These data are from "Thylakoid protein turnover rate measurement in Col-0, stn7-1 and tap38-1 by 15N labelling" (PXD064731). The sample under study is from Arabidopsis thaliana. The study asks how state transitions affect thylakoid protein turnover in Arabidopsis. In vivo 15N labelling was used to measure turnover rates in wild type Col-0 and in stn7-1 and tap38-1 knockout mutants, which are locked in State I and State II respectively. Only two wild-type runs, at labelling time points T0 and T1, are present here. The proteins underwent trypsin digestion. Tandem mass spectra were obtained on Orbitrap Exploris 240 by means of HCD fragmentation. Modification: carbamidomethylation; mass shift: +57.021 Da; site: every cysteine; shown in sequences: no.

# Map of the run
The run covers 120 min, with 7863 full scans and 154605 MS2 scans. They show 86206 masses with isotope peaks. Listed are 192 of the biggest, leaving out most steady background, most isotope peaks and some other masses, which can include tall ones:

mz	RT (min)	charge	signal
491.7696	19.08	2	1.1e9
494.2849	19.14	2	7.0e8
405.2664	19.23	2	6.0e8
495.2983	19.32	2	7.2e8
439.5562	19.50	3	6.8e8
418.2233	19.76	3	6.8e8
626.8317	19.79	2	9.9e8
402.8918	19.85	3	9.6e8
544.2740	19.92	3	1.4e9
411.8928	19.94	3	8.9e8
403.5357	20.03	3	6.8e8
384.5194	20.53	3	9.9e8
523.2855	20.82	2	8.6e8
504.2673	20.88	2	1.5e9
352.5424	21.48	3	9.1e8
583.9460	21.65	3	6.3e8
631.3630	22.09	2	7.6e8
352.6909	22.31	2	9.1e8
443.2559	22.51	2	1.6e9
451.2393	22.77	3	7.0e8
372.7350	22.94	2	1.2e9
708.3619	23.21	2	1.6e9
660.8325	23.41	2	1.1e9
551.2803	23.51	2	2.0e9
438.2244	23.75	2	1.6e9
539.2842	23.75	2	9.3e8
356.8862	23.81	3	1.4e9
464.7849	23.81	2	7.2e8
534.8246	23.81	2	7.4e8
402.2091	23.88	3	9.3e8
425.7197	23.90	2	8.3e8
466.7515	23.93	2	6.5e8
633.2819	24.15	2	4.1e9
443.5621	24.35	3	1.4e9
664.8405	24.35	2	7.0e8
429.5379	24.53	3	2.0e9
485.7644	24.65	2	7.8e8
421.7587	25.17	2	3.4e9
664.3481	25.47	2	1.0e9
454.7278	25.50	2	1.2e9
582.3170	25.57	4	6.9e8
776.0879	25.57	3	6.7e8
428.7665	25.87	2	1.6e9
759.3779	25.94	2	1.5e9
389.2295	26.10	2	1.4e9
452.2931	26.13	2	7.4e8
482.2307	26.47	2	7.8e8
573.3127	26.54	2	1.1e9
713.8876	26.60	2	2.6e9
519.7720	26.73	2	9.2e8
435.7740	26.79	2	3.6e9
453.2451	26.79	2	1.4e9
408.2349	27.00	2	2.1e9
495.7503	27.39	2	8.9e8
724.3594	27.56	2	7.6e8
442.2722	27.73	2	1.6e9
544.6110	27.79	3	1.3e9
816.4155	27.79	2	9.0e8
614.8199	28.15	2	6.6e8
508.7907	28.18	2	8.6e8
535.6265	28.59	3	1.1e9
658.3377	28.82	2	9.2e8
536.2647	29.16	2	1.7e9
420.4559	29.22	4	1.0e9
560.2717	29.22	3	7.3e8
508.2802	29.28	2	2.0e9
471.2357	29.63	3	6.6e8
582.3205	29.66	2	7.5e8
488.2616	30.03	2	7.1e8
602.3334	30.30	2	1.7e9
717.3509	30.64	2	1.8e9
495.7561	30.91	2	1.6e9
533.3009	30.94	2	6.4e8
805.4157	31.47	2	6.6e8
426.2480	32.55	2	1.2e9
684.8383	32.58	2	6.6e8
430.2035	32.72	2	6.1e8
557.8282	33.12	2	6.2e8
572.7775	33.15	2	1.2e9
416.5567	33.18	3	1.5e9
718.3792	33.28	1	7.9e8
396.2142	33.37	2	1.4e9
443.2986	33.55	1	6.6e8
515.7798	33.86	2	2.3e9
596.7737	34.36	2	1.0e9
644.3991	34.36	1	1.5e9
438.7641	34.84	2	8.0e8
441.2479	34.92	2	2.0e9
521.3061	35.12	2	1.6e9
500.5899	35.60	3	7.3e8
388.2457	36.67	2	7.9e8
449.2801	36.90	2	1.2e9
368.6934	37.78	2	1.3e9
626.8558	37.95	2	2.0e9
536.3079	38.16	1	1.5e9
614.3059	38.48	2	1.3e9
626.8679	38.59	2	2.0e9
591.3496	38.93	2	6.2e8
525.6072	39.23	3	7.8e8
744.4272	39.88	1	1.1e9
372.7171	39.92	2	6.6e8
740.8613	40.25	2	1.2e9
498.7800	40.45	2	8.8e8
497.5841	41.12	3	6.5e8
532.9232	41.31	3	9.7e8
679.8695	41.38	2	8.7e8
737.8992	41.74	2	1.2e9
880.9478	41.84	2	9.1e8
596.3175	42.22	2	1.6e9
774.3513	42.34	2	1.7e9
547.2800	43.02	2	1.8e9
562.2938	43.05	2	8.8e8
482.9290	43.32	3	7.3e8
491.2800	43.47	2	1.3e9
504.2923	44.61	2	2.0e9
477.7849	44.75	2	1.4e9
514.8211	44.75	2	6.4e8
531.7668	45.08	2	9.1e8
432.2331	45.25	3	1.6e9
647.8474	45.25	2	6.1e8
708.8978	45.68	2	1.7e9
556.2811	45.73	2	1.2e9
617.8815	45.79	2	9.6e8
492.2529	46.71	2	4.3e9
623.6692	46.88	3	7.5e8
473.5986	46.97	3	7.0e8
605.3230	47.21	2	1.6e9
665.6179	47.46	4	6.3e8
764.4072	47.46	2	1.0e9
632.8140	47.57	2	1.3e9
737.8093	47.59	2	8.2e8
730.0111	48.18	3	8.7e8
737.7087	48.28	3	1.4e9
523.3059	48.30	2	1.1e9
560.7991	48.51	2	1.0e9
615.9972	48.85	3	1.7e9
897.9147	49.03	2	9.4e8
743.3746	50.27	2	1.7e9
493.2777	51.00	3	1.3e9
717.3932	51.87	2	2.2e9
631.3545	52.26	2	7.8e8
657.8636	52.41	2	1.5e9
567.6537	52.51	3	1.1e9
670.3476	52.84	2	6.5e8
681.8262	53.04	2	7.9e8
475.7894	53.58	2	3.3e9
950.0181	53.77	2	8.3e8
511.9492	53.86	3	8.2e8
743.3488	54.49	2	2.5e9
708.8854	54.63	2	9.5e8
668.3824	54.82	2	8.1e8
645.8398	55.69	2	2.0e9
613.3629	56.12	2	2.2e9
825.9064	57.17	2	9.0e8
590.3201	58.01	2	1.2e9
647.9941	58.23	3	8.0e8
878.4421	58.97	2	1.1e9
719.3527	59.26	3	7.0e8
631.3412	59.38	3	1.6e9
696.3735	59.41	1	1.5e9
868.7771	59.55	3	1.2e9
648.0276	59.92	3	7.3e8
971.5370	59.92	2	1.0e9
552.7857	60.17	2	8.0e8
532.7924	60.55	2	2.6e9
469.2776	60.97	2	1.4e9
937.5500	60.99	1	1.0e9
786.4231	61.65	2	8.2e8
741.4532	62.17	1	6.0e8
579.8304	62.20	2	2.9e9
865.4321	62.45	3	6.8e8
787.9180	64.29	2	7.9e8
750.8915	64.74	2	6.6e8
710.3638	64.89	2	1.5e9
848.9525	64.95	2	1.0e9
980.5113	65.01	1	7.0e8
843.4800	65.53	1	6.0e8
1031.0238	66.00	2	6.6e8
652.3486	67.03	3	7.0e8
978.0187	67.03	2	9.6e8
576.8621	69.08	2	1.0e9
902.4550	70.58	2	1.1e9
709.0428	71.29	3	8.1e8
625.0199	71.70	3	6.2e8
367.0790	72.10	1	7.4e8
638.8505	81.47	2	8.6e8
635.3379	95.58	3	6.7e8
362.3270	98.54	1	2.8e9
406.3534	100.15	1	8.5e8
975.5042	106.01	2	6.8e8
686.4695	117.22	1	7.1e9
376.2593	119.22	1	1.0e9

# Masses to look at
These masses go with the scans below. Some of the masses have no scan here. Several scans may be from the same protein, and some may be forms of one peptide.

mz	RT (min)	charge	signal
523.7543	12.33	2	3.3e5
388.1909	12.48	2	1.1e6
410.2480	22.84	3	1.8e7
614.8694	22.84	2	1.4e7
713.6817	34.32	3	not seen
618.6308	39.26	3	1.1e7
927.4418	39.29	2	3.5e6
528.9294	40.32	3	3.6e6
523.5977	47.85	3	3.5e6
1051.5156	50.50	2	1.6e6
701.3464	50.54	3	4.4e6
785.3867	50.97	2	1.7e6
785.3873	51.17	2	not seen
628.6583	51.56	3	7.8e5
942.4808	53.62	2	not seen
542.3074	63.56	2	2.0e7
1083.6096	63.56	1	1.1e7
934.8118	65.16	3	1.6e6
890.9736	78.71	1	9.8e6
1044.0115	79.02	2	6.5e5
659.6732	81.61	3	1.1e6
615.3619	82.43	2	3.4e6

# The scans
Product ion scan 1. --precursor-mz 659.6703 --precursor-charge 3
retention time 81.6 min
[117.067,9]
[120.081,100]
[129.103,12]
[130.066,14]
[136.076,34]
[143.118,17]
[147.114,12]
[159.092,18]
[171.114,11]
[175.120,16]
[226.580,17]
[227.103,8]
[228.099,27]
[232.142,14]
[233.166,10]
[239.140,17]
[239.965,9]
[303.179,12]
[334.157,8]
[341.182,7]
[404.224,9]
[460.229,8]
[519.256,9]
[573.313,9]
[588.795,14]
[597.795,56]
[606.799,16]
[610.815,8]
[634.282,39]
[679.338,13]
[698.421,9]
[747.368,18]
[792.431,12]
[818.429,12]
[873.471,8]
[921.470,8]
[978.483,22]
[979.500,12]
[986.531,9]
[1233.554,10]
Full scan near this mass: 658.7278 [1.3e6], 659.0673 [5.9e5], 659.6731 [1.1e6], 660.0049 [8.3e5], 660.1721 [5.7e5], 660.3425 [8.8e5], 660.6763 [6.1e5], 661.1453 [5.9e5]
Marked peaks: 175.120 [y1+], 303.179 [y2+], 404.224 [y3+], 519.256 [y4+], 634.282 [y5+], 747.368 [y6+], 171.114 [b2+], 143.118 [a2+], 120.081 [immonium F]
Potential peptides:
- GLFSLILGDENAIDDTQR (90%)
From: ER membrane protein complex subunit 3 (At4g12590, Q9SU27)

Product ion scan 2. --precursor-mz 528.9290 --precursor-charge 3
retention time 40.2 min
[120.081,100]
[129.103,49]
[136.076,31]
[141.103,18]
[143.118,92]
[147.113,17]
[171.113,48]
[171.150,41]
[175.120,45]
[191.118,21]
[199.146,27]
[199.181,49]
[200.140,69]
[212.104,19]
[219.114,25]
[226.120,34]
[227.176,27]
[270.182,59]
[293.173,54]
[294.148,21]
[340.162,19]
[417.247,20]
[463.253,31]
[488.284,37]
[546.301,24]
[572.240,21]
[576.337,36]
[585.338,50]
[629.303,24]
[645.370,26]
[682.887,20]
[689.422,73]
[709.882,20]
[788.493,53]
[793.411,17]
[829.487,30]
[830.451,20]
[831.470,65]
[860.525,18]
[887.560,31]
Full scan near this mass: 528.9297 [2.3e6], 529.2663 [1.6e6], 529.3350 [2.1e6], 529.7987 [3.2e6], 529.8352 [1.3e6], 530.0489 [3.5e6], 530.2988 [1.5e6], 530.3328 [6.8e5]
Marked peaks: 147.113 [y1+], 294.148 [y2+], 572.240 [y4+], 219.114 [b2+], 629.303 [b6+], 129.103 [y1-H2O+], 793.411 [y7-CH4SO+], 191.118 [a2+], 120.081 [immonium F], 136.076 [immonium Y]
Potential peptides:
- FAAPNQVATIYDM[Oxidation]K (90%)
From: Photosynthetic NDH subunit of lumenal location 1, chloroplastic (PNSL1, O80634)
Probably mixed in: GIVVLITSQK (2+), giving 171.113 [b2+], 270.182 [b3+], 463.253 [y4+], 576.337 [y5+], 689.422 [y6+], 788.493 [y7+], 887.560 [y8+]

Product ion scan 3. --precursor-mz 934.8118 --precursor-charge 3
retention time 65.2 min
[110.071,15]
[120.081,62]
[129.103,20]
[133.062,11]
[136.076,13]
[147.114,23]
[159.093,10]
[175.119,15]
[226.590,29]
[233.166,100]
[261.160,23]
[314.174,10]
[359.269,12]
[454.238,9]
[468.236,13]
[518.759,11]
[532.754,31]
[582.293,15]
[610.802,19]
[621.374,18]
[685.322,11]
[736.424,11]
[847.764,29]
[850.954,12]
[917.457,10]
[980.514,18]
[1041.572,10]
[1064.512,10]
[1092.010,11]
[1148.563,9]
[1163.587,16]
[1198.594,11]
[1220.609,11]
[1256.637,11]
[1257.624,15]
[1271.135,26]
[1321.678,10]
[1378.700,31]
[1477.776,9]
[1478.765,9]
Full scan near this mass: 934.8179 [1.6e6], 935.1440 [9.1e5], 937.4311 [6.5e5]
Marked peaks: 147.114 [y1+], 359.269 [y3+], 736.424 [y6+], 1321.678 [y11+], 1378.700 [y12+], 1477.776 [y13+], 1271.135 [y22++], 847.764 [y22+++], 261.160 [b2+], 129.103 [y1-H2O+], 1163.587 [y20-NH3++], 233.166 [a2+], 685.322 [internal PTEKND], 110.071 [immonium H], 120.081 [immonium F], 136.076 [immonium Y]
Potential peptides:
- FIPTEKNDIHEVGPMEEVVYDLVK with an M+1 precursor (90%)
From: Photosynthetic NDH subunit of lumenal location 1, chloroplastic (PNSL1, O80634)

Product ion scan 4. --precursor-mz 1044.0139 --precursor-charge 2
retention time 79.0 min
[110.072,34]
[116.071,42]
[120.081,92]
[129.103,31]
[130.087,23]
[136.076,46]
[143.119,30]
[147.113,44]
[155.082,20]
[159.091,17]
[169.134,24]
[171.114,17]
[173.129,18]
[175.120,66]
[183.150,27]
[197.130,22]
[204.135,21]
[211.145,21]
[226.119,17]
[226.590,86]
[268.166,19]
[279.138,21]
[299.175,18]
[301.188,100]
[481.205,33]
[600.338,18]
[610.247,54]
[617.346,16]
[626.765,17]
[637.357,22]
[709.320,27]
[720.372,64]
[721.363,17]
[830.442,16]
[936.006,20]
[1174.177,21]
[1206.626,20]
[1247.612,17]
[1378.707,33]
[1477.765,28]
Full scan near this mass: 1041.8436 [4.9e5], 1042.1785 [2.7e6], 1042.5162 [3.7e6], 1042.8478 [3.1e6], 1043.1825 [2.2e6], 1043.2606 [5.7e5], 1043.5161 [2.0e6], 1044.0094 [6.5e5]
Marked peaks: 147.113 [y1+], 637.357 [y5+], 1378.707 [y12+], 1477.765 [y13+], 481.205 [b4+], 610.247 [b5+], 709.320 [b6+], 626.765 [b11++], 129.103 [y1-H2O+], 130.087 [y1-NH3+], 1206.626 [y10-H2O+], 110.072 [immonium H], 136.076 [immonium Y]
Potential peptides:
- N[Deamidated]DIHEVGPMEEVVYDLVK (75%)
From: Photosynthetic NDH subunit of lumenal location 1, chloroplastic (PNSL1, O80634), if the peptide is right

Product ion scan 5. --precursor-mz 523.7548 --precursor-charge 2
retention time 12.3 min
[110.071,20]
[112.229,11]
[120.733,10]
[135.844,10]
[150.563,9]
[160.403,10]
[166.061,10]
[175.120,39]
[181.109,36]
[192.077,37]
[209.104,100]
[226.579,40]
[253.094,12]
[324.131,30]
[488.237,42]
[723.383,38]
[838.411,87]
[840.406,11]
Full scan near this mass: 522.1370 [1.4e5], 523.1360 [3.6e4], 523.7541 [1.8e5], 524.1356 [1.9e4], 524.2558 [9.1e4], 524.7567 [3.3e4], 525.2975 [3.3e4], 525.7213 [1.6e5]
Marked peaks: 175.120 [y1+], 723.383 [y6+], 838.411 [y7+], 488.237 [y8++], 209.104 [b2+], 324.131 [b3+], 181.109 [a2+], 253.094 [internal HD], 110.071 [immonium H]
Potential peptides:
- AHDSAFKDR (85%)
From: Photosynthetic NDH subunit of lumenal location 1, chloroplastic (PNSL1, O80634)

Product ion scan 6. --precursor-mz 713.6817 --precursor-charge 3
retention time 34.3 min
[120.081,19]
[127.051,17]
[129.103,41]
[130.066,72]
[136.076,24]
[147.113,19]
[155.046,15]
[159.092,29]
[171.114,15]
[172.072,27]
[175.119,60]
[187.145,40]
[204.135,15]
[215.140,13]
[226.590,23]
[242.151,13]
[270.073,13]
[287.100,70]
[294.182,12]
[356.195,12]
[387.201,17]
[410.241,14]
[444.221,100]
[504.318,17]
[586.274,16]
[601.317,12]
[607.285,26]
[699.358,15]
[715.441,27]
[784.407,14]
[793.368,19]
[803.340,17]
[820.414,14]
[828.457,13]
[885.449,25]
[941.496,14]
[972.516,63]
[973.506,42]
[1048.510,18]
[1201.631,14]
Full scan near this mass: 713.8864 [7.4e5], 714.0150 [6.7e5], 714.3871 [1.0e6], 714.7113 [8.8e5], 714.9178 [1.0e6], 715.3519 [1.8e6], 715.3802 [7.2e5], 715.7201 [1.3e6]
Marked peaks: 175.119 [y1+], 784.407 [y6+], 885.449 [y7+], 1048.510 [y8+], 120.081 [immonium F], 136.076 [immonium Y]
Potential peptides:
- ERVEDGKNYYTFEYGLR (90%)
From: Photosynthetic NDH subunit of lumenal location 1, chloroplastic (PNSL1, O80634)

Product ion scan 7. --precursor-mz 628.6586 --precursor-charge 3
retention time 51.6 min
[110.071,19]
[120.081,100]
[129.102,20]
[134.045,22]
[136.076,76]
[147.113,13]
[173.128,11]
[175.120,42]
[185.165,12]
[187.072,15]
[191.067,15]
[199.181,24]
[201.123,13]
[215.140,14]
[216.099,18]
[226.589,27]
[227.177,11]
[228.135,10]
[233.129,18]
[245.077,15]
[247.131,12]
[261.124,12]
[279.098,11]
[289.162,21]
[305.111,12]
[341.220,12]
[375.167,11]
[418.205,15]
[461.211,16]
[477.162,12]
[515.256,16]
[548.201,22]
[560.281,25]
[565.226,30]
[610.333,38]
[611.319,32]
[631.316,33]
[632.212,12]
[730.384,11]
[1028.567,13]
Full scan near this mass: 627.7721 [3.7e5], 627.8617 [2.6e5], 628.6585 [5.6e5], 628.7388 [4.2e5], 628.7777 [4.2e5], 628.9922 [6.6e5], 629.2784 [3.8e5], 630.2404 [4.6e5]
Marked peaks: 175.120 [y1+], 289.162 [y2+], 461.211 [y4+], 560.281 [y5+], 631.316 [y6+], 730.384 [y7+], 228.135 [internal AVG], 120.081 [immonium F], 136.076 [immonium Y]
Potential peptides:
- TPIYATTSFATVAVGN[Deamidated]NR (70%)
- TPIYATTSFATVAVGNN[Deamidated]R (20%)
The site of the modification is ambiguous.
From: Photosynthetic NDH subunit of lumenal location 1, chloroplastic (PNSL1, O80634)

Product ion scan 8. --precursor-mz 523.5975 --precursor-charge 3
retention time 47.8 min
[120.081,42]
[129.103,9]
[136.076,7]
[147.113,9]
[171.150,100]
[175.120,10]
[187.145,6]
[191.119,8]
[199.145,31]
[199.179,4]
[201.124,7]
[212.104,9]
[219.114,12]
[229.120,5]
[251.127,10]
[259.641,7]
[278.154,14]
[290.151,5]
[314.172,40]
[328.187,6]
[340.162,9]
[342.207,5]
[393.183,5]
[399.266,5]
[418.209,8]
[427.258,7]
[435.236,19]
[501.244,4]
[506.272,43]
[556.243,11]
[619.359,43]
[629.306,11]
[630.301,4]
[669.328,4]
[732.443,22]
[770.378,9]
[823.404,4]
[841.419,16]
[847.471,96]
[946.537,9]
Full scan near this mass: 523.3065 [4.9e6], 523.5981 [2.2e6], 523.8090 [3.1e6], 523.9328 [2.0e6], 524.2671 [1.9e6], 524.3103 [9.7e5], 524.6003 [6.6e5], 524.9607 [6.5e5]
Relative to scan 2, the neutral mass is about 15.99 Da lighter. Shared peaks include scan 2's b2+, b6+ and y1+. Shifted by that mass: scan 2's y2+ to 278.154, y4+ to 556.243.
Marked peaks: 147.113 [y1+], 278.154 [y2+], 393.183 [y3+], 556.243 [y4+], 669.328 [y5+], 770.378 [y6+], 841.419 [y7+], 219.114 [b2+], 290.151 [b3+], 501.244 [b5+], 629.306 [b6+], 129.103 [y1-H2O+], 823.404 [y7-H2O+], 191.119 [a2+], 340.162 [internal PNQ], 120.081 [immonium F], 136.076 [immonium Y]
Potential peptides:
- FAAPNQVATIYDMK (99%)
From: Photosynthetic NDH subunit of lumenal location 1, chloroplastic (PNSL1, O80634)
Probably mixed in: VVDLLAPYR (2+), giving 175.120 [y1+], 199.145 [b2+], 314.172 [b3+], 427.258 [b4+], 435.236 [y3+], 506.272 [y4+], 619.359 [y5+], 732.443 [y6+], 847.471 [y7+], 946.537 [y8+]

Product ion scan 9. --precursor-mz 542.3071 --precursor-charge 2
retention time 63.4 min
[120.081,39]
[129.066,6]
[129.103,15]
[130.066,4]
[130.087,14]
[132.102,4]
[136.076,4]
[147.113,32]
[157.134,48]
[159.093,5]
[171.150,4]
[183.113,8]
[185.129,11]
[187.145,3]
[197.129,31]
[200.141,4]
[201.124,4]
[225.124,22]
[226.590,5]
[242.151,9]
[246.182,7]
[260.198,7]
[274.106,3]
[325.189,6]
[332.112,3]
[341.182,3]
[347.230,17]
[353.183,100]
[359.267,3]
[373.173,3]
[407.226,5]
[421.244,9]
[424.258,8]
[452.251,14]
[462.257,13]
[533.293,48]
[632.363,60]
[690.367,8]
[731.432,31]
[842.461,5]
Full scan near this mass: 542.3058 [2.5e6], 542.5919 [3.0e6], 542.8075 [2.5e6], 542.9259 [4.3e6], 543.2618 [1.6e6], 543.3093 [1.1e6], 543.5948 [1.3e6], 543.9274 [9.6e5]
Marked peaks: 147.113 [y1+], 260.198 [y2+], 347.230 [y3+], 462.257 [y4+], 533.293 [y5+], 632.363 [y6+], 731.432 [y7+], 225.124 [b2+], 353.183 [b3+], 452.251 [b4+], 129.103 [y1-H2O+], 130.087 [y1-NH3+], 842.461 [y8-NH3+], 421.244 [y8-H2O++], 197.129 [a2+], 325.189 [a3+], 424.258 [a4+], 183.113 [internal SL-H2O], 201.124 [internal SL], 242.151 [internal LQ], 274.106 [internal ADS], 373.173 [internal VADS]
Potential peptides:
- [Gln->pyro-Glu]-QLQVVADSLK (99%)
From: Photosynthetic NDH subunit of lumenal location 1, chloroplastic (PNSL1, O80634)

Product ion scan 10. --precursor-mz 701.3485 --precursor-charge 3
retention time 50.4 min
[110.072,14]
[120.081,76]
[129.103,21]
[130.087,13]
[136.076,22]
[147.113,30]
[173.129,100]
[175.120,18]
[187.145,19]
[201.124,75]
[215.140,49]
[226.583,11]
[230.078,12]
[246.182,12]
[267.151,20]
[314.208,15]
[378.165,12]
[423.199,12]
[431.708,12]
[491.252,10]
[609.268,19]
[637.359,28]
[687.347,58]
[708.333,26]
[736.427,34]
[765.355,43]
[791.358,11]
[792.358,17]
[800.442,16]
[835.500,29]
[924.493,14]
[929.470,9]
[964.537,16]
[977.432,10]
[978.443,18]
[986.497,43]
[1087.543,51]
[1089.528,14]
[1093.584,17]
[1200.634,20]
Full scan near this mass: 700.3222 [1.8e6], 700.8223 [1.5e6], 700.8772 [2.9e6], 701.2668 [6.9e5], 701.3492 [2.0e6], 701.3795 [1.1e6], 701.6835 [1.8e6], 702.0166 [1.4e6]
Marked peaks: 147.113 [y1+], 246.182 [y2+], 637.359 [y5+], 736.427 [y6+], 835.500 [y7+], 964.537 [y8+], 1093.584 [y9+], 230.078 [b2+], 609.268 [b5+], 708.333 [b6+], 765.355 [b7+], 431.708 [b8++], 129.103 [y1-H2O+], 130.087 [y1-NH3+], 423.199 [b8-NH3++], 378.165 [internal VYD], 491.252 [internal EVVY], 110.072 [immonium H], 136.076 [immonium Y]
Potential peptides:
- NDIHEVGPM[Oxidation]EEVVYDLVK (99%)
From: Photosynthetic NDH subunit of lumenal location 1, chloroplastic (PNSL1, O80634)

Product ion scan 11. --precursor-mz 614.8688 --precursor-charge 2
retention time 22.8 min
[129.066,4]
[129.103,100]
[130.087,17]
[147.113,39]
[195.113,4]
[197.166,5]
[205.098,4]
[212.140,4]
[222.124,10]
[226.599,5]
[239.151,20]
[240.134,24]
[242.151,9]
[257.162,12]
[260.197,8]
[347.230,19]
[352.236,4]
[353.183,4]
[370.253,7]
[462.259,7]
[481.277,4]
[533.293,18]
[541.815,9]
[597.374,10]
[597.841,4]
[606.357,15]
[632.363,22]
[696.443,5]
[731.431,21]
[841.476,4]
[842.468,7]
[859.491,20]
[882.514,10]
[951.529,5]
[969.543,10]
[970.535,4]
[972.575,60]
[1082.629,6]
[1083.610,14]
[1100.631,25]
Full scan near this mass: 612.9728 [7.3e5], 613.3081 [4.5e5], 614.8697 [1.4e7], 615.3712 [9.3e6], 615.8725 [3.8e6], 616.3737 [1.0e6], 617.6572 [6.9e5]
Compared with scan 9, the neutral mass is about 145.12 Da heavier. The peaks in common include that scan's y1+, y2+, y3+, y4+, y5+, y6+ and y7+. Shifted by that mass: scan 9's b4+ to 597.374 (b5+ here).
Marked peaks: 147.113 [y1+], 260.197 [y2+], 347.230 [y3+], 462.259 [y4+], 533.293 [y5+], 632.363 [y6+], 731.431 [y7+], 859.491 [y8+], 972.575 [y9+], 1100.631 [y10+], 257.162 [b2+], 597.374 [b5+], 696.443 [b6+], 882.514 [b8+], 969.543 [b9+], 1082.629 [b10+], 541.815 [b10++], 129.103 [y1-H2O+], 130.087 [y1-NH3+], 841.476 [y8-H2O+], 842.468 [y8-NH3+], 1083.610 [y10-NH3+], 239.151 [b2-H2O+], 240.134 [b2-NH3+], 352.236 [b3-H2O+], 481.277 [b4-NH3+], 951.529 [b9-H2O+], 606.357 [parent-NH3++], 242.151 [internal QL]
Potential peptides:
- KQLQVVADSLK (99%)
From: Photosynthetic NDH subunit of lumenal location 1, chloroplastic (PNSL1, O80634)

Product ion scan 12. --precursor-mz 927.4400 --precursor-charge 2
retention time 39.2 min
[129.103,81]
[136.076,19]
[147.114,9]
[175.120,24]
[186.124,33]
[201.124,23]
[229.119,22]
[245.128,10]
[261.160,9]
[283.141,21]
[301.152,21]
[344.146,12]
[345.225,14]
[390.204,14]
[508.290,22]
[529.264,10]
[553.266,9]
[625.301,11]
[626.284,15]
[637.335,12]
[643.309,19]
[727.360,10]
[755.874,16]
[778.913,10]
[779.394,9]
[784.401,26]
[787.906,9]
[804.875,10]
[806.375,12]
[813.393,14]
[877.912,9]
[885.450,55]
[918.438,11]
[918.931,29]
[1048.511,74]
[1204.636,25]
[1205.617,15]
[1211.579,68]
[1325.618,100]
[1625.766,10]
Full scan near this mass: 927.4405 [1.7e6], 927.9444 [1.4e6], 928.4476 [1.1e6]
Relative to scan 6, this peptide measures about 285.16 Da lighter. The peaks in common include scan 6's y1+, y6+, y7+ and y8+.
Marked peaks: 175.120 [y1+], 345.225 [y3+], 508.290 [y4+], 637.335 [y5+], 784.401 [y6+], 885.450 [y7+], 1048.511 [y8+], 1211.579 [y9+], 1325.618 [y10+], 727.360 [y11++], 755.874 [y12++], 1625.766 [y13+], 813.393 [y13++], 877.912 [y14++], 229.119 [b2+], 344.146 [b3+], 529.264 [b5+], 643.309 [b6+], 806.375 [b7+], 804.875 [y13-NH3++], 625.301 [b6-H2O+], 626.284 [b6-NH3+], 201.124 [a2+], 918.438 [parent-H2O++], 918.931 [parent-NH3++], 186.124 [internal GK], 301.152 [internal DGK], 136.076 [immonium Y]
Potential peptides:
- VEDGKNYYTFEYGLR (99%)
From: Photosynthetic NDH subunit of lumenal location 1, chloroplastic (PNSL1, O80634)

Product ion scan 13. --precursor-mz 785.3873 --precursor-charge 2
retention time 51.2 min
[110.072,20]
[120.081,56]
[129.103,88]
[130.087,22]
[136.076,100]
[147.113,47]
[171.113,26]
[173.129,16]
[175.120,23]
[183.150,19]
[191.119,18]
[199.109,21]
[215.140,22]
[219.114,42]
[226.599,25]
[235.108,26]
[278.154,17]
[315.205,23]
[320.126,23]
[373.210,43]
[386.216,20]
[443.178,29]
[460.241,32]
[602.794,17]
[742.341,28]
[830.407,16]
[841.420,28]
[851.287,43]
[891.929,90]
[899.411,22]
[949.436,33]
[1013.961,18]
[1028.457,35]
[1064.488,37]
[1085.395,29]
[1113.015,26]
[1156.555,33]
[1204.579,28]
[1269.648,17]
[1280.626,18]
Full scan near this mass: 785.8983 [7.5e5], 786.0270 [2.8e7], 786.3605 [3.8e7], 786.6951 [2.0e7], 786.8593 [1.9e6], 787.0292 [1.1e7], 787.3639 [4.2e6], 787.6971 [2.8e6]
Marked peaks: 147.113 [y1+], 278.154 [y2+], 841.420 [y7+], 1280.626 [y11+], 219.114 [b2+], 129.103 [y1-H2O+], 130.087 [y1-NH3+], 191.119 [a2+], 120.081 [immonium F], 136.076 [immonium Y]
Potential peptides:
- FAAPNQ[Deamidated]VATIYDMK (45%)
- FAAPN[Deamidated]QVATIYDMK (35%)
The site of the modification is ambiguous.
From: Photosynthetic NDH subunit of lumenal location 1, chloroplastic (PNSL1, O80634), if the peptide is right

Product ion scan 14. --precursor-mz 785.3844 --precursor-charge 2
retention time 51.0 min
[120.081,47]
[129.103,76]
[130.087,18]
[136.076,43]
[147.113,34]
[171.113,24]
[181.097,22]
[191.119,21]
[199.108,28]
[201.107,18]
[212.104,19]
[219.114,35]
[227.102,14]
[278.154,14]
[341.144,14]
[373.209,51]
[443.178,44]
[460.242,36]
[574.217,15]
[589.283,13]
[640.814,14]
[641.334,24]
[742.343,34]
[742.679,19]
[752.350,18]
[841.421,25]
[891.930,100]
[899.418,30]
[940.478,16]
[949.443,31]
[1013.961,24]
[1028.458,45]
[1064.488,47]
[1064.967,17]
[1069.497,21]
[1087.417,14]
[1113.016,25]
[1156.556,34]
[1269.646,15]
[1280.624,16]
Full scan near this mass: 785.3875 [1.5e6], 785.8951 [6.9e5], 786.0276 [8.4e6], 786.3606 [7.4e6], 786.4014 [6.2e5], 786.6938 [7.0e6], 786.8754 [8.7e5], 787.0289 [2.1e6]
Marked peaks: 147.113 [y1+], 278.154 [y2+], 841.421 [y7+], 940.478 [y8+], 1280.624 [y11+], 640.814 [y11++], 219.114 [b2+], 129.103 [y1-H2O+], 130.087 [y1-NH3+], 191.119 [a2+], 120.081 [immonium F], 136.076 [immonium Y]
Potential peptides:
- FAAPNQ[Deamidated]VATIYDMK (45%)
- FAAPN[Deamidated]QVATIYDMK (40%)
The site of the modification is ambiguous.
From: Photosynthetic NDH subunit of lumenal location 1, chloroplastic (PNSL1, O80634)

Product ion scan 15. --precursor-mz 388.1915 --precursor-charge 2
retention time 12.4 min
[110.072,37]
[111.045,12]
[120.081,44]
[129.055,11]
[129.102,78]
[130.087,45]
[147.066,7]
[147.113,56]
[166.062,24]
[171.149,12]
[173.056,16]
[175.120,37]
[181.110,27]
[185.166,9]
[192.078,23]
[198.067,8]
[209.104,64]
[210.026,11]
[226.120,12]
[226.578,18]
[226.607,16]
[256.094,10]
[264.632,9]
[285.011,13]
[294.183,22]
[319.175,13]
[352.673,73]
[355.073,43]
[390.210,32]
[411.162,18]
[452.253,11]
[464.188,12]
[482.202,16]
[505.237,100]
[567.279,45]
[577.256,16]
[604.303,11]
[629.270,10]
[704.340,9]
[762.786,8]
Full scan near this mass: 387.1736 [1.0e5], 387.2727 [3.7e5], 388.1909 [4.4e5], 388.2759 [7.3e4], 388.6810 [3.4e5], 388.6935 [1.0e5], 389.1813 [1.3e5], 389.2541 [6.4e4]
Compared with scan 5, the neutral mass is about 271.13 Da lighter. Recurring here: scan 5's b2+. Moved by the same mass, divided by the ion's charge: that scan's y6+ to 452.253 (y4+ here), y7+ to 567.279 (y5+ here), y8++ to 352.673 (y6++ here).
Marked peaks: 147.113 [y1+], 294.183 [y2+], 452.253 [y4+], 567.279 [y5+], 704.340 [y6+], 352.673 [y6++], 209.104 [b2+], 411.162 [b4+], 482.202 [b5+], 629.270 [b6+], 129.102 [y1-H2O+], 130.087 [y1-NH3+], 464.188 [b5-H2O+], 181.110 [a2+], 110.072 [immonium H], 120.081 [immonium F]
Potential peptides:
- AHDSAFK (99%)
From: Photosynthetic NDH subunit of lumenal location 1, chloroplastic (PNSL1, O80634)

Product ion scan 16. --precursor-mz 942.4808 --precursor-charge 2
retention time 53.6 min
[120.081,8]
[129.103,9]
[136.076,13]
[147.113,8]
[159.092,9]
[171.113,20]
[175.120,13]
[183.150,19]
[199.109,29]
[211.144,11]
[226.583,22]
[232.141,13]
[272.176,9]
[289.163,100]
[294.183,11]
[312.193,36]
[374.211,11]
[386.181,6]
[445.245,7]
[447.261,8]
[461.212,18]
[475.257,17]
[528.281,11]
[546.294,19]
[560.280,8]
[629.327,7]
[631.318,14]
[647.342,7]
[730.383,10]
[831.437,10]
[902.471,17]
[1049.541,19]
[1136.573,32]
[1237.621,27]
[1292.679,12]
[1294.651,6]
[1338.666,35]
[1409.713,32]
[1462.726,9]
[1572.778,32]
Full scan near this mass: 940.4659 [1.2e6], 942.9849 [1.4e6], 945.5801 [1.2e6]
Marked peaks: 175.120 [y1+], 289.163 [y2+], 461.212 [y4+], 560.280 [y5+], 631.318 [y6+], 730.383 [y7+], 831.437 [y8+], 902.471 [y9+], 1049.541 [y10+], 1136.573 [y11+], 1237.621 [y12+], 1338.666 [y13+], 1409.713 [y14+], 1572.778 [y15+], 199.109 [b2+], 312.193 [b3+], 475.257 [b4+], 546.294 [b5+], 647.342 [b6+], 386.181 [y3-H2O+], 294.183 [b3-H2O+], 528.281 [b5-H2O+], 629.327 [b6-H2O+], 171.113 [a2+], 447.261 [a4+], 183.150 [internal PI-CO], 211.144 [internal PI], 374.211 [internal PIY], 445.245 [internal PIYA], 120.081 [immonium F], 136.076 [immonium Y]
Potential peptides:
- TPIYATTSFATVAVGN[Deamidated]NR (95%)
From: Photosynthetic NDH subunit of lumenal location 1, chloroplastic (PNSL1, O80634)

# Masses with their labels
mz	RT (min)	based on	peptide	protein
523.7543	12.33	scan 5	AHDSAFKDR	PNSL1
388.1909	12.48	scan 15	AHDSAFK	PNSL1
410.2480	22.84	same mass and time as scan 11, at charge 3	KQLQVVADSLK	PNSL1
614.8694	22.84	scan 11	KQLQVVADSLK	PNSL1
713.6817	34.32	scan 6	ERVEDGKNYYTFEYGLR	PNSL1
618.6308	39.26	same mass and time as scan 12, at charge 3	VEDGKNYYTFEYGLR	PNSL1
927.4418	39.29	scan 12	VEDGKNYYTFEYGLR	PNSL1
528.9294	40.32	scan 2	FAAPNQVATIYDM[Oxidation]K	PNSL1
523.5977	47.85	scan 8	FAAPNQVATIYDMK	PNSL1
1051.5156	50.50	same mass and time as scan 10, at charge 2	NDIHEVGPM[Oxidation]EEVVYDLVK	PNSL1
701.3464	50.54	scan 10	NDIHEVGPM[Oxidation]EEVVYDLVK	PNSL1
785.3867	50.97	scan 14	FAAPNQ[Deamidated]VATIYDMK (site uncertain)	PNSL1
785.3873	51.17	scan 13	FAAPNQ[Deamidated]VATIYDMK (only a guess)	PNSL1, if the peptide is right
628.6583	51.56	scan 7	TPIYATTSFATVAVGN[Deamidated]NR (site uncertain)	PNSL1
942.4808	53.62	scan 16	TPIYATTSFATVAVGN[Deamidated]NR	PNSL1
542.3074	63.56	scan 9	[Gln->pyro-Glu]-QLQVVADSLK	PNSL1
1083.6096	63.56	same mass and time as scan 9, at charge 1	[Gln->pyro-Glu]-QLQVVADSLK	PNSL1
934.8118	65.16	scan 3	FIPTEKNDIHEVGPMEEVVYDLVK with an M+1 precursor	PNSL1
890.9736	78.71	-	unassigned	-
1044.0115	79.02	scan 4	N[Deamidated]DIHEVGPMEEVVYDLVK (uncertain)	PNSL1, if the peptide is right
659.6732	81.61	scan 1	GLFSLILGDENAIDDTQR	ER membrane protein complex subunit 3 (Q9SU27)
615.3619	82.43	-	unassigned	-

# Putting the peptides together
- Scans 2, 3, 5, 6, 7, 8, 9, 10, 11, 12, 14, 15 and 16: 10 peptides of Photosynthetic NDH subunit of lumenal location 1, chloroplastic (PNSL1, O80634). These scans cover residues 113-121, 132-155, 158-206 and 224-234 of its 238 residues. Scans 4 and 13 may belong here too.